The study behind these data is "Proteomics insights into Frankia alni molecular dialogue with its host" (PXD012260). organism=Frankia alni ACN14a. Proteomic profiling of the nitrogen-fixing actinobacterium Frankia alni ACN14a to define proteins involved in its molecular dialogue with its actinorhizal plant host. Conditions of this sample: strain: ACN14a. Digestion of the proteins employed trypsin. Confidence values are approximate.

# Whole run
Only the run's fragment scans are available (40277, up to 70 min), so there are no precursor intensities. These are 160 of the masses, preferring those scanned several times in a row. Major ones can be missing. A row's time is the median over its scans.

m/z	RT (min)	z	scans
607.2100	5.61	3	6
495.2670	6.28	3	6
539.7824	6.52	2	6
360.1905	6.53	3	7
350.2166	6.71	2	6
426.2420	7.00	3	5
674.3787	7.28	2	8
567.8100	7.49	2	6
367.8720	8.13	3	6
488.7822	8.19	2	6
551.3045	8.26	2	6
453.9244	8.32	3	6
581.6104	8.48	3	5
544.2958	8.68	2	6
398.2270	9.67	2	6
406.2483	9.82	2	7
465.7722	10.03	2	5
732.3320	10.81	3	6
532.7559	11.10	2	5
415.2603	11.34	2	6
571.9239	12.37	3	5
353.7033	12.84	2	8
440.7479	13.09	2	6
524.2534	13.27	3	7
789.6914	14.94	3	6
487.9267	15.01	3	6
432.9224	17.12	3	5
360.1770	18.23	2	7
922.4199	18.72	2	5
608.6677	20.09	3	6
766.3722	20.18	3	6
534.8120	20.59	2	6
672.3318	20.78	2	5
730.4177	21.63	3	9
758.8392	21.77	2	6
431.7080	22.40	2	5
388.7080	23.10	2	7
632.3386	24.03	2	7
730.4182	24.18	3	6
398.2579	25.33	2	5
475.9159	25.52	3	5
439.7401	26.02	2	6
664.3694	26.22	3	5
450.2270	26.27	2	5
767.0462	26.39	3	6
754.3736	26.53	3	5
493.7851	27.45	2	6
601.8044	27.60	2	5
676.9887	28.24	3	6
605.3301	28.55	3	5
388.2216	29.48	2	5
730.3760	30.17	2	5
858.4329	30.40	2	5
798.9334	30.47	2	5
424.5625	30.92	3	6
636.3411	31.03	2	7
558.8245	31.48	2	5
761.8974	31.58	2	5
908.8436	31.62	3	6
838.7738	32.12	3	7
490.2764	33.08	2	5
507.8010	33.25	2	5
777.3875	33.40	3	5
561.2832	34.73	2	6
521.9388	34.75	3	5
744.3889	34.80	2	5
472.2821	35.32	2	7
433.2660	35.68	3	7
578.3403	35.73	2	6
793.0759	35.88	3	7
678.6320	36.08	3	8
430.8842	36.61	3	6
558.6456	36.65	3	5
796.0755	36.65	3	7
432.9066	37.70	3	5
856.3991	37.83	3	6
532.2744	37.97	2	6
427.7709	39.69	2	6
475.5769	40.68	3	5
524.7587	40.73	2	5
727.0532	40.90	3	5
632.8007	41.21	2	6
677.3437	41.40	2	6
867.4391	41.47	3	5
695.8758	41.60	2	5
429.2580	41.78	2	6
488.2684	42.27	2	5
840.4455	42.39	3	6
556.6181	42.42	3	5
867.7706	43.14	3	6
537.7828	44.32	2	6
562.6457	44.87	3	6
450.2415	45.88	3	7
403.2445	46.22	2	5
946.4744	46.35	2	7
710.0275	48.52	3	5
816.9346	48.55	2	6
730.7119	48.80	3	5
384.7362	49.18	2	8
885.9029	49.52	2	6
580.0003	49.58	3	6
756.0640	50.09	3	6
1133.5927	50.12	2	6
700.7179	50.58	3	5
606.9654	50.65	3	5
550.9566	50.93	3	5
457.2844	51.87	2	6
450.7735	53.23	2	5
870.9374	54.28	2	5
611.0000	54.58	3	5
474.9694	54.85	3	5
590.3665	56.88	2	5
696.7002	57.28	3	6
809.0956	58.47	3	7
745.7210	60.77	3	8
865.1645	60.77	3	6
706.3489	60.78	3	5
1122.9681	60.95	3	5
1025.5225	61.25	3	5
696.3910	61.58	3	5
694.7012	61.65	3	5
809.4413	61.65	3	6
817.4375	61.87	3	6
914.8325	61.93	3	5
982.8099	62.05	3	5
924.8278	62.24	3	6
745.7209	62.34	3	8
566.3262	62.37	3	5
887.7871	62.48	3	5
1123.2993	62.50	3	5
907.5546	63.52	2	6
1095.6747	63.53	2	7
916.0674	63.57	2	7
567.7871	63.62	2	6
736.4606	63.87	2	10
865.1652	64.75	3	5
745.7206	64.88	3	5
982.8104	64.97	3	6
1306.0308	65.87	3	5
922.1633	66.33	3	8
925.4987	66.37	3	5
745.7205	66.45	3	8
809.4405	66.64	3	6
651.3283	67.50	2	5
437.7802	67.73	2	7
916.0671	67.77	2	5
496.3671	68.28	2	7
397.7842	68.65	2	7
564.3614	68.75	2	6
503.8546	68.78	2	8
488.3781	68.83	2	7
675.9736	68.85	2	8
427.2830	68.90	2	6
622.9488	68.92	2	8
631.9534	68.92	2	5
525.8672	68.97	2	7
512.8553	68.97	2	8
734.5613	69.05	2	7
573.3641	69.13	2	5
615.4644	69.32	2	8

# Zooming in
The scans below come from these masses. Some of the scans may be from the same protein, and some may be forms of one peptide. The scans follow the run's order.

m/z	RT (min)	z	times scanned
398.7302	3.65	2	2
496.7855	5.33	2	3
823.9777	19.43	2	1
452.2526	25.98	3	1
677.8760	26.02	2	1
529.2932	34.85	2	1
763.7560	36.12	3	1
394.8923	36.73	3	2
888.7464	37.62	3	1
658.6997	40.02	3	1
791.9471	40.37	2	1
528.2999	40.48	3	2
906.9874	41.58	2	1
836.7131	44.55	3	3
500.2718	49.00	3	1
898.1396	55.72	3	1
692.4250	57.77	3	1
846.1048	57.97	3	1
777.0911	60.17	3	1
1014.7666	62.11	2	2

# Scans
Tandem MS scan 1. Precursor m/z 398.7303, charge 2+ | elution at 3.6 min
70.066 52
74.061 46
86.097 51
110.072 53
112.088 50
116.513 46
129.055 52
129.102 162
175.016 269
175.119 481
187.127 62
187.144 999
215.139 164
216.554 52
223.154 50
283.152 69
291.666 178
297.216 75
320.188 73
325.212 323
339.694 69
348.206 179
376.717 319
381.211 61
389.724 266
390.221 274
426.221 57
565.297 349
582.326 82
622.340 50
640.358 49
Best match: TLGGHRR
Conf.: 25%
Also possible: something unlisted (75%)
Protein: DNA-binding protein (Partial) (FRAAL0134, Q0RUC7), if the peptide is right
Assignments: 74.061 [a1], 86.097 [imm L/I], 110.072 [imm H], 112.088 [imm R-NH3], 175.119 [y1], 187.144 [a2], 215.139 [b2], 283.152 [y5-NH3++], 291.666 [y5++], 339.694 [y6-NH3++], 348.206 [y6++], 389.724 [parent-H2O++], 390.221 [parent-NH3++], 565.297 [y5-NH3], 582.326 [y5], 622.340 [b6]

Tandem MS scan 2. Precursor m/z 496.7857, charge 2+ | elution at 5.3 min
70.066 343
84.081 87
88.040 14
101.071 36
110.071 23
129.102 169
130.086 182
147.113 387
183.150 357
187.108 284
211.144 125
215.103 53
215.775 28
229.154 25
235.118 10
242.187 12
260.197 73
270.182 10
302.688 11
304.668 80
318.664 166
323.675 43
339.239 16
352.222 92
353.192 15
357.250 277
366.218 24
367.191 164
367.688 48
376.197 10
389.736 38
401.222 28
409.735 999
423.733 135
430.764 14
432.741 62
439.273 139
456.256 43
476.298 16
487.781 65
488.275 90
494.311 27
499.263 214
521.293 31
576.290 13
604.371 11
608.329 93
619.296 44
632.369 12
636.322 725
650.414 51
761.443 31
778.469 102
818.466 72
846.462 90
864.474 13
Best match: DVQRHPIK
Conf.: 99%
Protein: Large ribosomal subunit protein bL25 (rplY, Q0RCD5)
Assignments: 70.066 [imm P], 84.081 [imm K-NH3], 88.040 [a1], 101.071 [imm Q], 110.071 [imm H], 129.102 [y1-H2O], 130.086 [y1-NH3], 147.113 [y1], 183.150 [int(PI-CO)], 187.108 [a2], 211.144 [int(PI)], 215.103 [b2], 235.118 [int(HP)], 242.187 [y2-H2O], 260.197 [y2], 318.664 [b5++], 339.239 [y3-H2O], 357.250 [y3], 367.191 [b6++], 389.736 [y6++], 423.733 [b7++], 439.273 [y7++], 476.298 [y4-H2O], 487.781 [parent-H2O++], 488.275 [parent-NH3++], 494.311 [y4], 499.263 [b4], 521.293 [int(VQRH)], 608.329 [a5], 619.296 [b5-NH3], 636.322 [b5], 650.414 [y5], 761.443 [y6-NH3], 778.469 [y6], 818.466 [a7], 846.462 [b7]

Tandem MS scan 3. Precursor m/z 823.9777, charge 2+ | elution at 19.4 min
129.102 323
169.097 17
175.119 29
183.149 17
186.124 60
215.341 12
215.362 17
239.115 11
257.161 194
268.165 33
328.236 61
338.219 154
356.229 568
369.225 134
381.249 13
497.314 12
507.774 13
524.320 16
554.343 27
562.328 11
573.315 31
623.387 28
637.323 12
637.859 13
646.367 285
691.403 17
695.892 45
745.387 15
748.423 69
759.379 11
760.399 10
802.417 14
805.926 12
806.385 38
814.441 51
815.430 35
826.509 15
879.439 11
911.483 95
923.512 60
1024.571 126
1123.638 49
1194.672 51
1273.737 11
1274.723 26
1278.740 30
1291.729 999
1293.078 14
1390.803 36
Best match: AGKVPAVLYGHGKPPR
Conf.: 99%
Protein: Large ribosomal subunit protein bL25 (rplY, Q0RCD5)
Assignments: 169.097 [int(PA)], 175.119 [y1], 186.124 [int(GK)], 257.161 [b3], 268.165 [int(VPA)], 328.236 [a4], 338.219 [b4-H2O], 356.229 [b4], 369.225 [y3], 381.249 [int(PAVL)], 497.314 [y4], 524.320 [b6], 554.343 [y5], 562.328 [y10++], 623.387 [b7], 637.859 [y12-NH3++], 646.367 [y12++], 691.403 [y6], 748.423 [y7], 911.483 [y8], 1024.571 [y9], 1123.638 [y10], 1194.672 [y11], 1278.740 [b13], 1291.729 [y12], 1390.803 [y13]

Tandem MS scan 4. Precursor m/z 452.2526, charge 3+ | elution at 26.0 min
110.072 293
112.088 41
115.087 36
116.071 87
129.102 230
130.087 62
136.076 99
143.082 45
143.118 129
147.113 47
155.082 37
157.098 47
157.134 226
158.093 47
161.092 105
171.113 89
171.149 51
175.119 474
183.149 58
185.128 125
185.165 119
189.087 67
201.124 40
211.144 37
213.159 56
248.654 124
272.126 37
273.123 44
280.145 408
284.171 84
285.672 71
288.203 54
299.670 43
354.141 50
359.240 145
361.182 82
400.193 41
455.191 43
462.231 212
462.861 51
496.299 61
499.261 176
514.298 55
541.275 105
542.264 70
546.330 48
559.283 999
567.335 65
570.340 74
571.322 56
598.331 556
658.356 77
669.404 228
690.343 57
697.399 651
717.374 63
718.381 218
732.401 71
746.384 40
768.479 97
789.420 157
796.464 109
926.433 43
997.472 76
Best match: QRDVVVVPTADR
Conf.: 99%
Protein: tRNA threonylcarbamoyladenosine biosynthesis protein TsaE (FRAAL1127, Q0RRM6)
Assignments: 112.088 [imm R-NH3], 158.093 [y1-NH3], 175.119 [y1], 273.123 [y2-NH3], 280.145 [y5++], 299.670 [b5++], 361.182 [y3], 400.193 [b3], 462.231 [y4], 499.261 [b4], 541.275 [y5-H2O], 542.264 [y5-NH3], 559.283 [y5], 570.340 [a5], 598.331 [b5], 658.356 [y6], 669.404 [a6], 697.399 [b6], 796.464 [b7]

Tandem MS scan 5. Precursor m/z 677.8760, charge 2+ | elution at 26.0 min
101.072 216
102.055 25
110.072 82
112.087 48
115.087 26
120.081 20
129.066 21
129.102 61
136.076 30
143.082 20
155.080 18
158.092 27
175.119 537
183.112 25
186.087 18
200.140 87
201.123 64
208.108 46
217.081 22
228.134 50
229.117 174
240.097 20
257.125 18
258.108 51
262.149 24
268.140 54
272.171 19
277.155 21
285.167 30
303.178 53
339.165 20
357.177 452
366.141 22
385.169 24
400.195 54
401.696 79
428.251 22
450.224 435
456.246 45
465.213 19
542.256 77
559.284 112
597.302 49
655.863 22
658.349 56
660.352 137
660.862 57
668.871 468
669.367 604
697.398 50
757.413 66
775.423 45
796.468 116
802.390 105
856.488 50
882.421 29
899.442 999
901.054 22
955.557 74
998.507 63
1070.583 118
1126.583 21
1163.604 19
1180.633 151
Same neutral mass as scan 4, in a different charge state and at about the same time. The peaks in common include that scan's b3, b6, b7, y1, y5 and y6.
Best match: QRDVVVVPTADR
Conf.: 99%
Protein: tRNA threonylcarbamoyladenosine biosynthesis protein TsaE (FRAAL1127, Q0RRM6)
Assignments: 101.072 [a1], 112.087 [imm R-NH3], 158.092 [y1-NH3], 175.119 [y1], 268.140 [b2-NH3], 285.167 [b2], 385.169 [int(PTAD)], 400.195 [b3], 542.256 [y5-NH3], 559.284 [y5], 658.349 [y6], 668.871 [parent-H2O++], 669.367 [parent-NH3++], 697.398 [b6], 757.413 [y7], 796.468 [b7], 856.488 [y8], 955.557 [y9], 1070.583 [y10], 1163.604 [b11-NH3], 1180.633 [b11]
Likely interfering peptide: VEQVPPQEMAAR [z=2] - 229.117 [b2], 357.177 [b3], 456.246 [b4], 802.390 [y7], 899.442 [y8], 998.507 [y9]

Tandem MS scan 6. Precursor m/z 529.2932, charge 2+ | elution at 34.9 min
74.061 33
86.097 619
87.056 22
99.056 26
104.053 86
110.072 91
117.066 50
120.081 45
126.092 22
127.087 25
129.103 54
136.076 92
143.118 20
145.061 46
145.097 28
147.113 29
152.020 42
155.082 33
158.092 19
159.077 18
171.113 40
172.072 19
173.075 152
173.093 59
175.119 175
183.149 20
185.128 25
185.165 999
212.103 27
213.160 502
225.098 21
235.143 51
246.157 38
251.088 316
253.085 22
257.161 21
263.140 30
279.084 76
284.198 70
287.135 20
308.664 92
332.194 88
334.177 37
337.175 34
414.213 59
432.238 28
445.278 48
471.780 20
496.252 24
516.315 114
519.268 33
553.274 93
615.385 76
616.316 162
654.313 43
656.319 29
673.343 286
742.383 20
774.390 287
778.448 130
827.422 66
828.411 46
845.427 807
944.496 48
Best match: LVATGPSWAR
Conf.: 99%
Protein: tRNA threonylcarbamoyladenosine biosynthesis protein TsaE (FRAAL1127, Q0RRM6)
Assignments: 74.061 [imm T], 86.097 [imm L/I], 127.087 [int(GP-CO)], 143.118 [int(VA-CO)], 145.097 [int(AT-CO)], 155.082 [int(GP)], 158.092 [y1-NH3], 159.077 [int(TG)], 171.113 [int(VA)], 173.093 [int(AT)], 175.119 [y1], 185.165 [a2], 213.160 [b2], 246.157 [y2], 284.198 [b3], 308.664 [y5++], 337.175 [y6++], 414.213 [y8-H2O++], 432.238 [y3], 519.268 [y4], 616.316 [y5], 656.319 [y6-NH3], 673.343 [y6], 774.390 [y7], 827.422 [y8-H2O], 845.427 [y8], 944.496 [y9]

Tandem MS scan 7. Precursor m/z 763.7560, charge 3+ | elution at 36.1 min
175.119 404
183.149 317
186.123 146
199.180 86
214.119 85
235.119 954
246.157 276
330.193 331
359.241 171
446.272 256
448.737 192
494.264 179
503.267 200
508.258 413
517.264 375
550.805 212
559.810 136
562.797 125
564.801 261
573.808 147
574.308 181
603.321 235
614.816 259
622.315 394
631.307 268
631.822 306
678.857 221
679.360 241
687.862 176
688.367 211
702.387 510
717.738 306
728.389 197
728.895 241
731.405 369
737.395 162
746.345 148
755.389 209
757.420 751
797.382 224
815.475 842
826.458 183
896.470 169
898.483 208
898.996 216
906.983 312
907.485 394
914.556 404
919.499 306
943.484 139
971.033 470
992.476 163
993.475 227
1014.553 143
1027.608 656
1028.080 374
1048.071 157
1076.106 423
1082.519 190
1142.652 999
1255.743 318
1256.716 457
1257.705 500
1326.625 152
Best match: HPIKGSFEHIDLVLVNRGEK as its M+1 isotope
Conf.: 99%
Protein: Large ribosomal subunit protein bL25 (rplY, Q0RCD5)
Assignments: 186.123 [int(KG)], 214.119 [int(VN)], 235.119 [b2], 330.193 [b3-H2O], 448.737 [b8++], 508.258 [b9-H2O++], 517.264 [b9++], 564.801 [b10-H2O++], 573.808 [b10++], 574.308 [b10++ isotope], 603.321 [y5], 622.315 [b11-H2O++], 678.857 [b12-H2O++], 679.360 [b12-H2O++ isotope], 687.862 [b12++], 688.367 [b12++ isotope], 702.387 [y6], 717.738 [y19+++], 728.389 [b13-H2O++], 728.895 [b13-H2O++ isotope], 737.395 [b13++], 757.420 [parent-H2O+++], 815.475 [y7], 896.470 [b8], 898.483 [y16-NH3++], 906.983 [y16++], 907.485 [y16++ isotope], 971.033 [y17++], 1076.106 [y19++], 1142.652 [y10], 1255.743 [y11]

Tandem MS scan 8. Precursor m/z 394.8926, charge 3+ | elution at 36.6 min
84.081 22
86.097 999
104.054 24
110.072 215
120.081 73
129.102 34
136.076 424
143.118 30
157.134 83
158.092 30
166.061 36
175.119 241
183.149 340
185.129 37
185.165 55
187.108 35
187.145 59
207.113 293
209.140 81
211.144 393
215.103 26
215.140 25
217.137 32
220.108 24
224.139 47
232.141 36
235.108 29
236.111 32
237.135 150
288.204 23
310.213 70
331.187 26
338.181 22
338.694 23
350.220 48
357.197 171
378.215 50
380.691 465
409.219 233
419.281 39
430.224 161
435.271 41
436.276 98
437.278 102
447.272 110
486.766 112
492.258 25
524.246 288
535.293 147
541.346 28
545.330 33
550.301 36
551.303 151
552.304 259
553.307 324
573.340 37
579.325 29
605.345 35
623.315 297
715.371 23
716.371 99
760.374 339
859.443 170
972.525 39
Best match: IPLVHVDAYR
Conf.: 99%
Protein: tRNA threonylcarbamoyladenosine biosynthesis protein TsaE (FRAAL1127, Q0RRM6)
Assignments: 86.097 [imm L/I], 110.072 [imm H], 136.076 [imm Y], 158.092 [y1-NH3], 175.119 [y1], 183.149 [a2], 187.108 [int(VD-CO)], 207.113 [int(AY-CO)], 209.140 [int(VH-CO)], 211.144 [b2], 215.103 [int(VD)], 235.108 [int(AY)], 237.135 [int(VH)], 310.213 [int(PLV)], 338.181 [y2], 350.220 [int(LVH)], 357.197 [y9+++], 380.691 [y6++], 409.219 [y3], 430.224 [y7++], 447.272 [int(PLVH)], 486.766 [y8++], 524.246 [y4], 535.293 [y9++], 623.315 [y5], 760.374 [y6], 859.443 [y7], 972.525 [y8]

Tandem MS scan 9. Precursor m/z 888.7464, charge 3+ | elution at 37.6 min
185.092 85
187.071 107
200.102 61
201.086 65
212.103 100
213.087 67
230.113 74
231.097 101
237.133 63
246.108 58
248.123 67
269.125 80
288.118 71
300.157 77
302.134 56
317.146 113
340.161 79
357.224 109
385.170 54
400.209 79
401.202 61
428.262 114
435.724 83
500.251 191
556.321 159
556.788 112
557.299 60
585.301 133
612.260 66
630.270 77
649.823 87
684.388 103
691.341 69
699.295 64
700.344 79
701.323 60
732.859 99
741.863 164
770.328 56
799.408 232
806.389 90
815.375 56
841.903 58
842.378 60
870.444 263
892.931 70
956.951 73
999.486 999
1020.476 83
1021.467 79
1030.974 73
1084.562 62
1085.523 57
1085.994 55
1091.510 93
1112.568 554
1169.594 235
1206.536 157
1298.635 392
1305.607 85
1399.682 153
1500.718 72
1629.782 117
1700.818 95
Best match: RTVAQQDAELGETTEATEEAGAASASA
Conf.: 99%
Protein: Large ribosomal subunit protein bL25 (rplY, Q0RCD5)
Assignments: 187.071 [int(DA)], 200.102 [int(AQ)], 201.086 [int(AE)], 213.087 [int(ET-H2O)], 230.113 [y3-H2O], 231.097 [int(ET)], 246.108 [int(SAS)], 248.123 [y3], 288.118 [int(GET)], 300.157 [int(ELG)], 302.134 [int(TEA)], 317.146 [y4-H2O], 357.224 [b3], 400.209 [b7++], 401.202 [int(LGET)], 428.262 [b4], 435.724 [b8++], 500.251 [b9++], 556.321 [b5], 556.788 [b10++], 585.301 [b11++], 649.823 [b12++], 684.388 [b6], 691.341 [b13-H2O++], 700.344 [b13++], 741.863 [b14-H2O++], 799.408 [b7], 806.389 [b15-H2O++], 841.903 [b16-H2O++], 870.444 [b8], 892.931 [b17-NH3++], 956.951 [b18-H2O++], 999.486 [b9], 1021.467 [b19-H2O++], 1085.994 [b21-NH3++], 1112.568 [b10], 1169.594 [b11], 1298.635 [b12], 1399.682 [b13], 1500.718 [b14], 1629.782 [b15], 1700.818 [b16]
Likely interfering peptide: TGWQVDAGTEDWKER [z=2] - 815.375 [b8], 1020.476 [y8], 1091.510 [y9], 1206.536 [y10], 1305.607 [y11]

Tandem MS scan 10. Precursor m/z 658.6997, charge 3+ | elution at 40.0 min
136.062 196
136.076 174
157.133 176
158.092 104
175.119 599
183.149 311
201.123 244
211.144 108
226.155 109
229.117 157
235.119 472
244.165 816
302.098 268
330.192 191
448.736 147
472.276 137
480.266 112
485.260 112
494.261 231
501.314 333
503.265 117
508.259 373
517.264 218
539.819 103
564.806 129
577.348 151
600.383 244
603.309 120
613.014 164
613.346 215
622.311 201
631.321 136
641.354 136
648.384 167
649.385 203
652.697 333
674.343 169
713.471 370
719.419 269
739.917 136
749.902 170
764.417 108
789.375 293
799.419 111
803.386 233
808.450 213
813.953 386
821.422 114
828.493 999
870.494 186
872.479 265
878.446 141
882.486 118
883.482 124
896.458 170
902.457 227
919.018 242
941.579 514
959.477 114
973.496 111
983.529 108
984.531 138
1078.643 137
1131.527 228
Best match: HPIKGSFEHIDLVLVNR
Conf.: 99%
Protein: Large ribosomal subunit protein bL25 (rplY, Q0RCD5)
Assignments: 158.092 [y1-NH3], 175.119 [y1], 183.149 [int(PI-CO)], 211.144 [int(PI)], 235.119 [b2], 330.192 [b3-H2O], 448.736 [b8++], 501.314 [y4], 508.259 [b9-H2O++], 517.264 [b9++], 539.819 [y9++], 564.806 [b10-H2O++], 600.383 [y5], 613.014 [y16+++], 613.346 [y16+++ isotope], 622.311 [b11-H2O++], 631.321 [b11++], 652.697 [parent-H2O+++], 713.471 [y6], 749.902 [y13++], 813.953 [y14++], 828.493 [y7], 870.494 [y15++], 878.446 [b8-H2O], 896.458 [b8], 919.018 [y16++], 941.579 [y8], 1078.643 [y9]
Likely interfering peptide: VEQHRLPQTYAAFAALR [z=3] - 229.117 [b2], 577.348 [y5], 648.384 [y6], 719.419 [y7], 882.486 [y8], 983.529 [y9]

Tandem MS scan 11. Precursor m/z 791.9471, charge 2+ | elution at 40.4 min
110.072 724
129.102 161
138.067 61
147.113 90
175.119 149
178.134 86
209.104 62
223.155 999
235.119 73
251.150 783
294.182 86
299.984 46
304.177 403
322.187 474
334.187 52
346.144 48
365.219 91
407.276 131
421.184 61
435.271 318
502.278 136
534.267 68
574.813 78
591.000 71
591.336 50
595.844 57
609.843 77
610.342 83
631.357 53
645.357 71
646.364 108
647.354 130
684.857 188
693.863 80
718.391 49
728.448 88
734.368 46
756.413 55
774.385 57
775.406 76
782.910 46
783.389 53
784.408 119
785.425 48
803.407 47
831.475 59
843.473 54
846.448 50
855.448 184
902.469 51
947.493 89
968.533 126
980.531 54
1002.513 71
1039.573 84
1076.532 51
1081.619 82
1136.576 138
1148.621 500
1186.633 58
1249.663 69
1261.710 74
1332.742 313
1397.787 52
Best match: HIALPAHDLLHAFK
Conf.: 99%
Protein: Large ribosomal subunit protein bL25 (rplY, Q0RCD5)
Assignments: 110.072 [imm H], 129.102 [y1-H2O], 147.113 [y1], 209.104 [int(AH)], 223.155 [a2], 251.150 [b2], 294.182 [y2], 304.177 [b3-H2O], 322.187 [b3], 365.219 [y3], 407.276 [a4], 421.184 [int(PAHD)], 435.271 [b4], 502.278 [y4], 534.267 [int(PAHDL)], 574.813 [y10++], 609.843 [b11++], 610.342 [b11++ isotope], 631.357 [y11++], 645.357 [b12++], 647.354 [int(PAHDLL)], 728.448 [y6], 843.473 [y7], 855.448 [b8], 968.533 [b9], 980.531 [y8], 1081.619 [b10], 1148.621 [y10], 1261.710 [y11], 1332.742 [y12]

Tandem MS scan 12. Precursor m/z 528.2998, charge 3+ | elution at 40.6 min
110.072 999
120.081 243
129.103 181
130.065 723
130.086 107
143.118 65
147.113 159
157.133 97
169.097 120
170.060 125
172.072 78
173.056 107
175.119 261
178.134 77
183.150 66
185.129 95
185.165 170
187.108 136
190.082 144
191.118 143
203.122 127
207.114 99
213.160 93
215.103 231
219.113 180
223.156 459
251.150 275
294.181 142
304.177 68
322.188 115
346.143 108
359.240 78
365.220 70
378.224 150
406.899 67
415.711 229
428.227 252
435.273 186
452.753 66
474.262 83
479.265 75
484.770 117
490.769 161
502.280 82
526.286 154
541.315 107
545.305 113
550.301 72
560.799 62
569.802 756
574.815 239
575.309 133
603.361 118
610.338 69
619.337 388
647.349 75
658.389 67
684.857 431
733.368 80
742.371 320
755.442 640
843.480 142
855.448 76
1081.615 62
Same neutral mass as scan 11, in a different charge state and at about the same time. The peaks in common include that scan's b8, b10, y1, y2, y3, y4, y7 and y10++.
Best match: HIALPAHDLLHAFK
Conf.: 99%
Protein: Large ribosomal subunit protein bL25 (rplY, Q0RCD5)
Assignments: 110.072 [imm H], 120.081 [imm F], 129.103 [y1-H2O], 130.086 [y1-NH3], 147.113 [y1], 223.156 [a2], 251.150 [b2], 294.181 [y2], 304.177 [b3-H2O], 322.188 [b3], 365.220 [y3], 428.227 [b8++], 435.273 [b4], 479.265 [int(HDLL)], 484.770 [b9++], 490.769 [y8++], 502.280 [y4], 526.286 [y9++], 541.315 [b10++], 574.815 [y10++], 603.361 [b6], 647.349 [int(PAHDLL)], 843.480 [y7], 855.448 [b8], 1081.615 [b10]
Likely interfering peptide: DGQPLADALR [z=2] - 173.056 [b2], 175.119 [y1], 359.240 [y3], 545.305 [y5], 658.389 [y6], 755.442 [y7]

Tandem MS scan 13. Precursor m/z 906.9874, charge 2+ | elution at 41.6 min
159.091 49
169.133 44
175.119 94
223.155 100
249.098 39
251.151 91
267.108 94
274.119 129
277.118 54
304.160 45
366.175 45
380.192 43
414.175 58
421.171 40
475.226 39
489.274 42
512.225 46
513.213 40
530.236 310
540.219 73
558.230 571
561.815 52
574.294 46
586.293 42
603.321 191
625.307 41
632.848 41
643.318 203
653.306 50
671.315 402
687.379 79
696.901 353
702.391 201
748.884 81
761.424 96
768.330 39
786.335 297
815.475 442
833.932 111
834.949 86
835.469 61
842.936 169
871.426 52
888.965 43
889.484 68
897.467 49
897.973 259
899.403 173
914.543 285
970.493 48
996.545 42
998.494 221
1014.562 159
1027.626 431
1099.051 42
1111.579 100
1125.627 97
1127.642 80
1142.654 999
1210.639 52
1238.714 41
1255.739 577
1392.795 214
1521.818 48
Best match: GSFEHIDLVLVNRGEK
Conf.: 99%
Protein: Large ribosomal subunit protein bL25 (rplY, Q0RCD5)
Assignments: 223.155 [int(HI-CO)], 249.098 [int(EH-H2O)], 251.151 [int(HI)], 267.108 [int(EH)], 274.119 [b3-H2O], 277.118 [int(FE)], 366.175 [int(HID)], 380.192 [int(EHI)], 414.175 [int(FEH)], 421.171 [b4], 489.274 [y4], 530.236 [a5], 540.219 [b5-H2O], 558.230 [b5], 586.293 [y5-NH3], 603.321 [y5], 643.318 [a6], 653.306 [b6-H2O], 671.315 [b6], 696.901 [y12++], 702.391 [y6], 761.424 [y13++], 768.330 [b7-H2O], 786.335 [b7], 815.475 [y7], 833.932 [b15++], 834.949 [y14++], 897.973 [parent-H2O++], 914.543 [y8], 970.493 [a9], 998.494 [b9], 1027.626 [y9], 1111.579 [b10], 1125.627 [y10-NH3], 1142.654 [y10], 1210.639 [b11], 1238.714 [y11-NH3], 1255.739 [y11], 1392.795 [y12]

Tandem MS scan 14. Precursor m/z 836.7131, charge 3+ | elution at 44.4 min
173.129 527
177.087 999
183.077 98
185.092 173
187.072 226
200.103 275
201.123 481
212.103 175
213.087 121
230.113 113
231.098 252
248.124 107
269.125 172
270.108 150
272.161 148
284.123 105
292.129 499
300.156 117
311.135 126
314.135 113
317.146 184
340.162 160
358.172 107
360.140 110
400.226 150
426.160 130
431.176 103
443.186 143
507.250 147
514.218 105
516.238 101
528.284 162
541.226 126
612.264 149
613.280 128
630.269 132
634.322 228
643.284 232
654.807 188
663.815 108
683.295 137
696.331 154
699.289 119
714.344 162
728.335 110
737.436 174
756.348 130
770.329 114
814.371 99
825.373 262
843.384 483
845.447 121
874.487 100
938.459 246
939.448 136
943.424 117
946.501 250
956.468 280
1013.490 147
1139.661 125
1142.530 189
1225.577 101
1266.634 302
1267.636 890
Relative to scan 9, the neutral mass is about 156.10 Da lighter. Shared peaks include scan 9's y3. Shifted by that mass: scan 9's b3 to 201.123 (b2 here), b4 to 272.161 (b3 here), b6 to 528.284 (b5 here), b8 to 714.344 (b7 here), b9 to 843.384 (b8 here).
Best match: TVAQQDAELGETTEATEEAGAASASA
Conf.: 90%
Protein: Large ribosomal subunit protein bL25 (rplY, Q0RCD5)
Assignments: 173.129 [a2], 177.087 [y2], 187.072 [int(DA)], 200.103 [int(AQ)], 201.123 [b2], 213.087 [int(ET-H2O)], 230.113 [y3-H2O], 231.098 [int(ET)], 248.124 [y3], 272.161 [b3], 300.156 [int(ELG)], 317.146 [y4-H2O], 360.140 [int(TEE)], 431.176 [int(EATE)], 443.186 [int(AQQD)], 516.238 [y7-H2O], 528.284 [b5], 696.331 [b7-H2O], 714.344 [b7], 825.373 [b8-H2O], 843.384 [b8], 938.459 [b9-H2O], 939.448 [b9-NH3], 956.468 [b9], 1013.490 [b10], 1142.530 [b11], 1225.577 [b12-H2O]

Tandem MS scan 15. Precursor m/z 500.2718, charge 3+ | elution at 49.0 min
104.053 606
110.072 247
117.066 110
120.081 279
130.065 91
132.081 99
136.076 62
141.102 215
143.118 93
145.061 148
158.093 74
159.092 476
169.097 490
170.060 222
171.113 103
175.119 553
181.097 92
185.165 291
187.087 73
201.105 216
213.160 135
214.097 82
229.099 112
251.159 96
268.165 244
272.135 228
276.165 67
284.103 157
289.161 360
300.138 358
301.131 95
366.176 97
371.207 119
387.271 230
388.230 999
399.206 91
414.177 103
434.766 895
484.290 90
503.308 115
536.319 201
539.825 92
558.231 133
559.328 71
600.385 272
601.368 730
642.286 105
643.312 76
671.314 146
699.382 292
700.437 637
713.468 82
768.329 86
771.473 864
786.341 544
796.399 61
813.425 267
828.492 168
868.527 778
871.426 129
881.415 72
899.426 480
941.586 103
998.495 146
Relative to scan 13, this peptide measures about 314.17 Da lighter. Recurring here: scan 13's b5, b6, b7 and b9. Moved by the same mass: scan 13's y5 to 289.161 (y2 here), y6 to 388.230 (y3 here), y8 to 600.385 (y5 here), y9 to 713.468 (y6 here), y10 to 828.492 (y7 here).
Best match: GSFEHIDLVLVNR
Conf.: 99%
Protein: Large ribosomal subunit protein bL25 (rplY, Q0RCD5)
Assignments: 110.072 [imm H], 117.066 [a2], 120.081 [imm F], 145.061 [b2], 158.093 [y1-NH3], 175.119 [y1], 251.159 [y4++], 272.135 [y2-NH3], 289.161 [y2], 366.176 [int(HID)], 371.207 [y3-NH3], 388.230 [y3], 414.177 [int(FEH)], 484.290 [y4-NH3], 539.825 [y9++], 558.231 [b5], 600.385 [y5], 671.314 [b6], 713.468 [y6], 768.329 [b7-H2O], 786.341 [b7], 828.492 [y7], 871.426 [a8], 881.415 [b8-H2O], 899.426 [b8], 941.586 [y8], 998.495 [b9]
Likely interfering peptide: MPAVVDLVR [z=2] - 229.099 [b2], 300.138 [b3], 387.271 [y3], 399.206 [b4], 601.368 [y5], 700.437 [y6], 771.473 [y7], 868.527 [y8]

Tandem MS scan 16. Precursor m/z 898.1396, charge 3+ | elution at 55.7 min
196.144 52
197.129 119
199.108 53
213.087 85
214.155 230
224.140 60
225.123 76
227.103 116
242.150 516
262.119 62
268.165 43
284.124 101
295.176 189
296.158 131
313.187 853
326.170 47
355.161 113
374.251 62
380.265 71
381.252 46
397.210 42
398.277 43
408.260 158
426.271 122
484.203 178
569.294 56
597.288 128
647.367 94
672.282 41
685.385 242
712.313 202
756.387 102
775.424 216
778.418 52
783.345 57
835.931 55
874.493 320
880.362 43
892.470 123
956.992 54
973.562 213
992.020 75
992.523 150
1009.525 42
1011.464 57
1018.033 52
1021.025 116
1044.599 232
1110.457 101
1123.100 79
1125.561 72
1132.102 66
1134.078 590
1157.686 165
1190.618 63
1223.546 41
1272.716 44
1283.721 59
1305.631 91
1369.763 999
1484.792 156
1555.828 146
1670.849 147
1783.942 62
Best match: QLALPEGAELDADPDLAVVQC[+57.0215]LAKR
Conf.: 99%
Protein: Large ribosomal subunit protein bL25 (rplY, Q0RCD5)
Assignments: 199.108 [int(PE-CO)], 213.087 [int(DP)], 214.155 [a2], 224.140 [b2-H2O], 225.123 [b2-NH3], 227.103 [int(PE)], 242.150 [b2], 284.124 [int(PEG)], 295.176 [b3-H2O], 296.158 [b3-NH3], 313.187 [b3], 326.170 [int(PDL)], 355.161 [int(PEGA)], 374.251 [y3], 397.210 [int(LPEG)], 398.277 [a4], 408.260 [b4-H2O], 426.271 [b4], 484.203 [int(PEGAE)], 597.288 [int(PEGAEL)], 647.367 [y5], 685.385 [y12++], 775.424 [y6], 778.418 [y14++], 835.931 [y15++], 874.493 [y7], 892.470 [y16++], 956.992 [y17++], 973.562 [y8], 1021.025 [y19++], 1044.599 [y9], 1125.561 [y21-NH3++], 1134.078 [y21++], 1157.686 [y10], 1190.618 [y22++], 1272.716 [y11], 1305.631 [b13-H2O], 1369.763 [y12], 1484.792 [y13], 1555.828 [y14], 1670.849 [y15], 1783.942 [y16]

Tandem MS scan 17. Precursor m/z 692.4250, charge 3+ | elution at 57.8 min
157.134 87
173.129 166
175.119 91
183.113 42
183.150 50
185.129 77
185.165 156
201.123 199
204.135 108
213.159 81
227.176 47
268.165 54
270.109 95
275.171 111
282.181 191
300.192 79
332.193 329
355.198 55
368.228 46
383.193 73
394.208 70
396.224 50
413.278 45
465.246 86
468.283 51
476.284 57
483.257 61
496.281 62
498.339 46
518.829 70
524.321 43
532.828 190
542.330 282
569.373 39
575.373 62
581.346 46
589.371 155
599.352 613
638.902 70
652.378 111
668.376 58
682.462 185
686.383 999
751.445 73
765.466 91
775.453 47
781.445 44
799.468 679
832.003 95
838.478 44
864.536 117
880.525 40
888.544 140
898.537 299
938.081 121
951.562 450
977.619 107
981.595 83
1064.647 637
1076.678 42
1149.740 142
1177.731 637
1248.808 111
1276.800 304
Best match: LSVLLRPGDLLVLSGPLGAGK
Conf.: 99%
Protein: tRNA threonylcarbamoyladenosine biosynthesis protein TsaE (FRAAL1127, Q0RRM6)
Assignments: 173.129 [a2], 183.113 [b2-H2O], 185.165 [int(VL-CO)], 201.123 [b2], 204.135 [y2], 213.159 [int(VL)], 227.176 [int(LL)], 268.165 [int(GPL)], 270.109 [int(PGD)], 275.171 [y3], 282.181 [b3-H2O], 300.192 [b3], 332.193 [y4], 355.198 [int(LSGP)], 383.193 [int(PGDL)], 396.224 [int(PLGAG)], 413.278 [b4], 476.284 [b9++], 496.281 [int(PGDLL)], 532.828 [b10++], 542.330 [y6], 589.371 [b11++], 599.352 [y7], 638.902 [b12++], 668.376 [y8-H2O], 682.462 [b6], 686.383 [y8], 775.453 [y16++], 799.468 [y9], 832.003 [y17++], 880.525 [y10-H2O], 888.544 [y18++], 898.537 [y10], 938.081 [y19++], 951.562 [b9], 981.595 [y20++], 1064.647 [b10], 1149.740 [a11], 1177.731 [b11], 1248.808 [a12], 1276.800 [b12]

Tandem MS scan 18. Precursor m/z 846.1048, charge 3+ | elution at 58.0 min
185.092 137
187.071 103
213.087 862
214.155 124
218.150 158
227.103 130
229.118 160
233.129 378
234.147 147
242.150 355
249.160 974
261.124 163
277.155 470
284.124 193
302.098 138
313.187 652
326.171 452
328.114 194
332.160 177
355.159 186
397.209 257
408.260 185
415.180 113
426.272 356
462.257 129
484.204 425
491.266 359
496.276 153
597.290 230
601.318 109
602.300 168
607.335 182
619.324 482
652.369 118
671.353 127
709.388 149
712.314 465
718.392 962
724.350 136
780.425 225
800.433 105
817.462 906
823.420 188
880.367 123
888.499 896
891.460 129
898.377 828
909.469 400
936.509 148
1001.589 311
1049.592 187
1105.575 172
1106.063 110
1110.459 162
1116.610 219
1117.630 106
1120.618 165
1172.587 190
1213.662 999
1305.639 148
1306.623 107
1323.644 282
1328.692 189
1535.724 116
Against scan 16, the neutral mass is about 156.10 Da lighter. The peaks in common include that scan's b2, b3 and b4. Moved by the same mass: that scan's y3 to 218.150 (y2 here), y5 to 491.266 (y4 here), y6 to 619.324 (y5 here), y7 to 718.392 (y6 here), y8 to 817.462 (y7 here).
Best match: QLALPEGAELDADPDLAVVQC[+57.0215]LAK
Conf.: 99%
Protein: Large ribosomal subunit protein bL25 (rplY, Q0RCD5)
Assignments: 185.092 [int(DP-CO)], 187.071 [int(EG)], 213.087 [int(DP)], 214.155 [a2], 218.150 [y2], 227.103 [int(PE)], 229.118 [int(LD)], 242.150 [b2], 284.124 [int(PEG)], 302.098 [int(DAD)], 313.187 [b3], 326.171 [int(PDL)], 328.114 [int(DPD)], 355.159 [int(PEGA)], 397.209 [int(LPEG)], 408.260 [b4-H2O], 415.180 [int(LDAD)], 426.272 [b4], 484.204 [int(PEGAE)], 491.266 [y4], 496.276 [int(PDLAV)], 597.290 [int(PEGAEL)], 602.300 [y5-NH3], 607.335 [y11++], 619.324 [y5], 652.369 [b6], 709.388 [b7], 718.392 [y6], 780.425 [b8], 800.433 [y7-NH3], 817.462 [y7], 888.499 [y8], 891.460 [b9-H2O], 909.469 [b9], 1001.589 [y9], 1116.610 [y10], 1213.662 [y11], 1305.639 [b13-H2O], 1306.623 [b13-NH3], 1323.644 [b13], 1328.692 [y12], 1535.724 [b15]

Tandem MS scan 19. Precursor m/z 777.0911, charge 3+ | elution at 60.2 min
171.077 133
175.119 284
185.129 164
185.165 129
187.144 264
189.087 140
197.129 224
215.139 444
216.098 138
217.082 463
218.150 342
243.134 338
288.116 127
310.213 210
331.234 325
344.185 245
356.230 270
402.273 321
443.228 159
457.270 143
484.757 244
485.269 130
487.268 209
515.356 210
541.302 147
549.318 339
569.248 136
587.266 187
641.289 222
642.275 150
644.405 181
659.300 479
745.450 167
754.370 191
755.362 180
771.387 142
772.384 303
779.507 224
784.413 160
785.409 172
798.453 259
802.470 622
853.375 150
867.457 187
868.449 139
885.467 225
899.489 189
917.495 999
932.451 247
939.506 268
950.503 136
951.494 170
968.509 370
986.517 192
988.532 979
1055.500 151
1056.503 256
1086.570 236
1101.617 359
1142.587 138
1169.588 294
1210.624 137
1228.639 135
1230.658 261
Best match: TDAGTNVLLTLELADGTELALAK
Conf.: 99%
Protein: Large ribosomal subunit protein bL25 (rplY, Q0RCD5)
Assignments: 185.129 [int(LA)], 187.144 [int(LT-CO)], 189.087 [a2], 197.129 [int(LT-H2O)], 215.139 [int(LT)], 216.098 [int(TN)], 217.082 [b2], 218.150 [y2], 243.134 [int(LE)], 288.116 [b3], 331.234 [y3], 344.185 [int(TLE)], 402.273 [y4], 457.270 [int(LTLE)], 515.356 [y5], 641.289 [b7-H2O], 642.275 [b7-NH3], 659.300 [b7], 745.450 [y7], 754.370 [b8-H2O], 755.362 [b8-NH3], 772.384 [b8], 802.470 [y8], 867.457 [b9-H2O], 868.449 [b9-NH3], 885.467 [b9], 899.489 [y9-H2O], 917.495 [y9], 968.509 [b10-H2O], 986.517 [b10], 988.532 [y10], 1101.617 [y11], 1210.624 [b12-H2O], 1228.639 [b12], 1230.658 [y12]

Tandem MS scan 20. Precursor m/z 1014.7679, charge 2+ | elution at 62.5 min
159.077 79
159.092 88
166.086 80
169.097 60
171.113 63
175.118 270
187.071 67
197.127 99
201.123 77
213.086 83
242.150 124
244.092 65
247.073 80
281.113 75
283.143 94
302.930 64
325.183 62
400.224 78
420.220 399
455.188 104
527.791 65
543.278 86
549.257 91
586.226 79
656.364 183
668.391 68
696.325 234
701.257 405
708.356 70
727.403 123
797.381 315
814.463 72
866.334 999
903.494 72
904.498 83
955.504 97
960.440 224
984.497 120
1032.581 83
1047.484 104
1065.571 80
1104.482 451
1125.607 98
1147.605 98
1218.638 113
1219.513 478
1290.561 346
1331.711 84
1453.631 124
Best match: no confident match

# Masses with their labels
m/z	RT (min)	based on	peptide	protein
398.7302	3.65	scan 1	TLGGHRR (only a guess)	DNA-binding protein (Partial) (Q0RUC7), if the peptide is right
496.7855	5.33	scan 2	DVQRHPIK	rplY
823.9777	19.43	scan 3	AGKVPAVLYGHGKPPR	rplY
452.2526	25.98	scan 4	QRDVVVVPTADR	tRNA threonylcarbamoyladenosine biosynthesis protein TsaE (Q0RRM6)
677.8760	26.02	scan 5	QRDVVVVPTADR	tRNA threonylcarbamoyladenosine biosynthesis protein TsaE (Q0RRM6)
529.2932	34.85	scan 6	LVATGPSWAR	tRNA threonylcarbamoyladenosine biosynthesis protein TsaE (Q0RRM6)
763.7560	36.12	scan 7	HPIKGSFEHIDLVLVNRGEK as its M+1 isotope	rplY
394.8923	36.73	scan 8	IPLVHVDAYR	tRNA threonylcarbamoyladenosine biosynthesis protein TsaE (Q0RRM6)
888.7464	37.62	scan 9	RTVAQQDAELGETTEATEEAGAASASA	rplY
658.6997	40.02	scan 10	HPIKGSFEHIDLVLVNR	rplY
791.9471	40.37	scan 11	HIALPAHDLLHAFK	rplY
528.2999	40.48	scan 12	HIALPAHDLLHAFK	rplY
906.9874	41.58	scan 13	GSFEHIDLVLVNRGEK	rplY
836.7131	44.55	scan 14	TVAQQDAELGETTEATEEAGAASASA	rplY
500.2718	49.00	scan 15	GSFEHIDLVLVNR	rplY
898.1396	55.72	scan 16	QLALPEGAELDADPDLAVVQC[+57.0215]LAKR	rplY
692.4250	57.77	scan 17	LSVLLRPGDLLVLSGPLGAGK	tRNA threonylcarbamoyladenosine biosynthesis protein TsaE (Q0RRM6)
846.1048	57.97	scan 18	QLALPEGAELDADPDLAVVQC[+57.0215]LAK	rplY
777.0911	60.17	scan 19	TDAGTNVLLTLELADGTELALAK	rplY
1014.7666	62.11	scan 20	unknown	-

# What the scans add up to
- Scans 2, 3, 7, 9, 10, 11, 12, 13, 14, 15, 16, 18 and 19: 12 peptides of Large ribosomal subunit protein bL25 (rplY, Q0RCD5). These scans cover residues 37-113 and 169-219 of its 219 residues.
- Scans 4, 5, 6, 8 and 17: 4 peptides of tRNA threonylcarbamoyladenosine biosynthesis protein TsaE (FRAAL1127, Q0RRM6). These scans cover residues 6-17, 25-45, 78-87 and 145-154 of its 162 residues.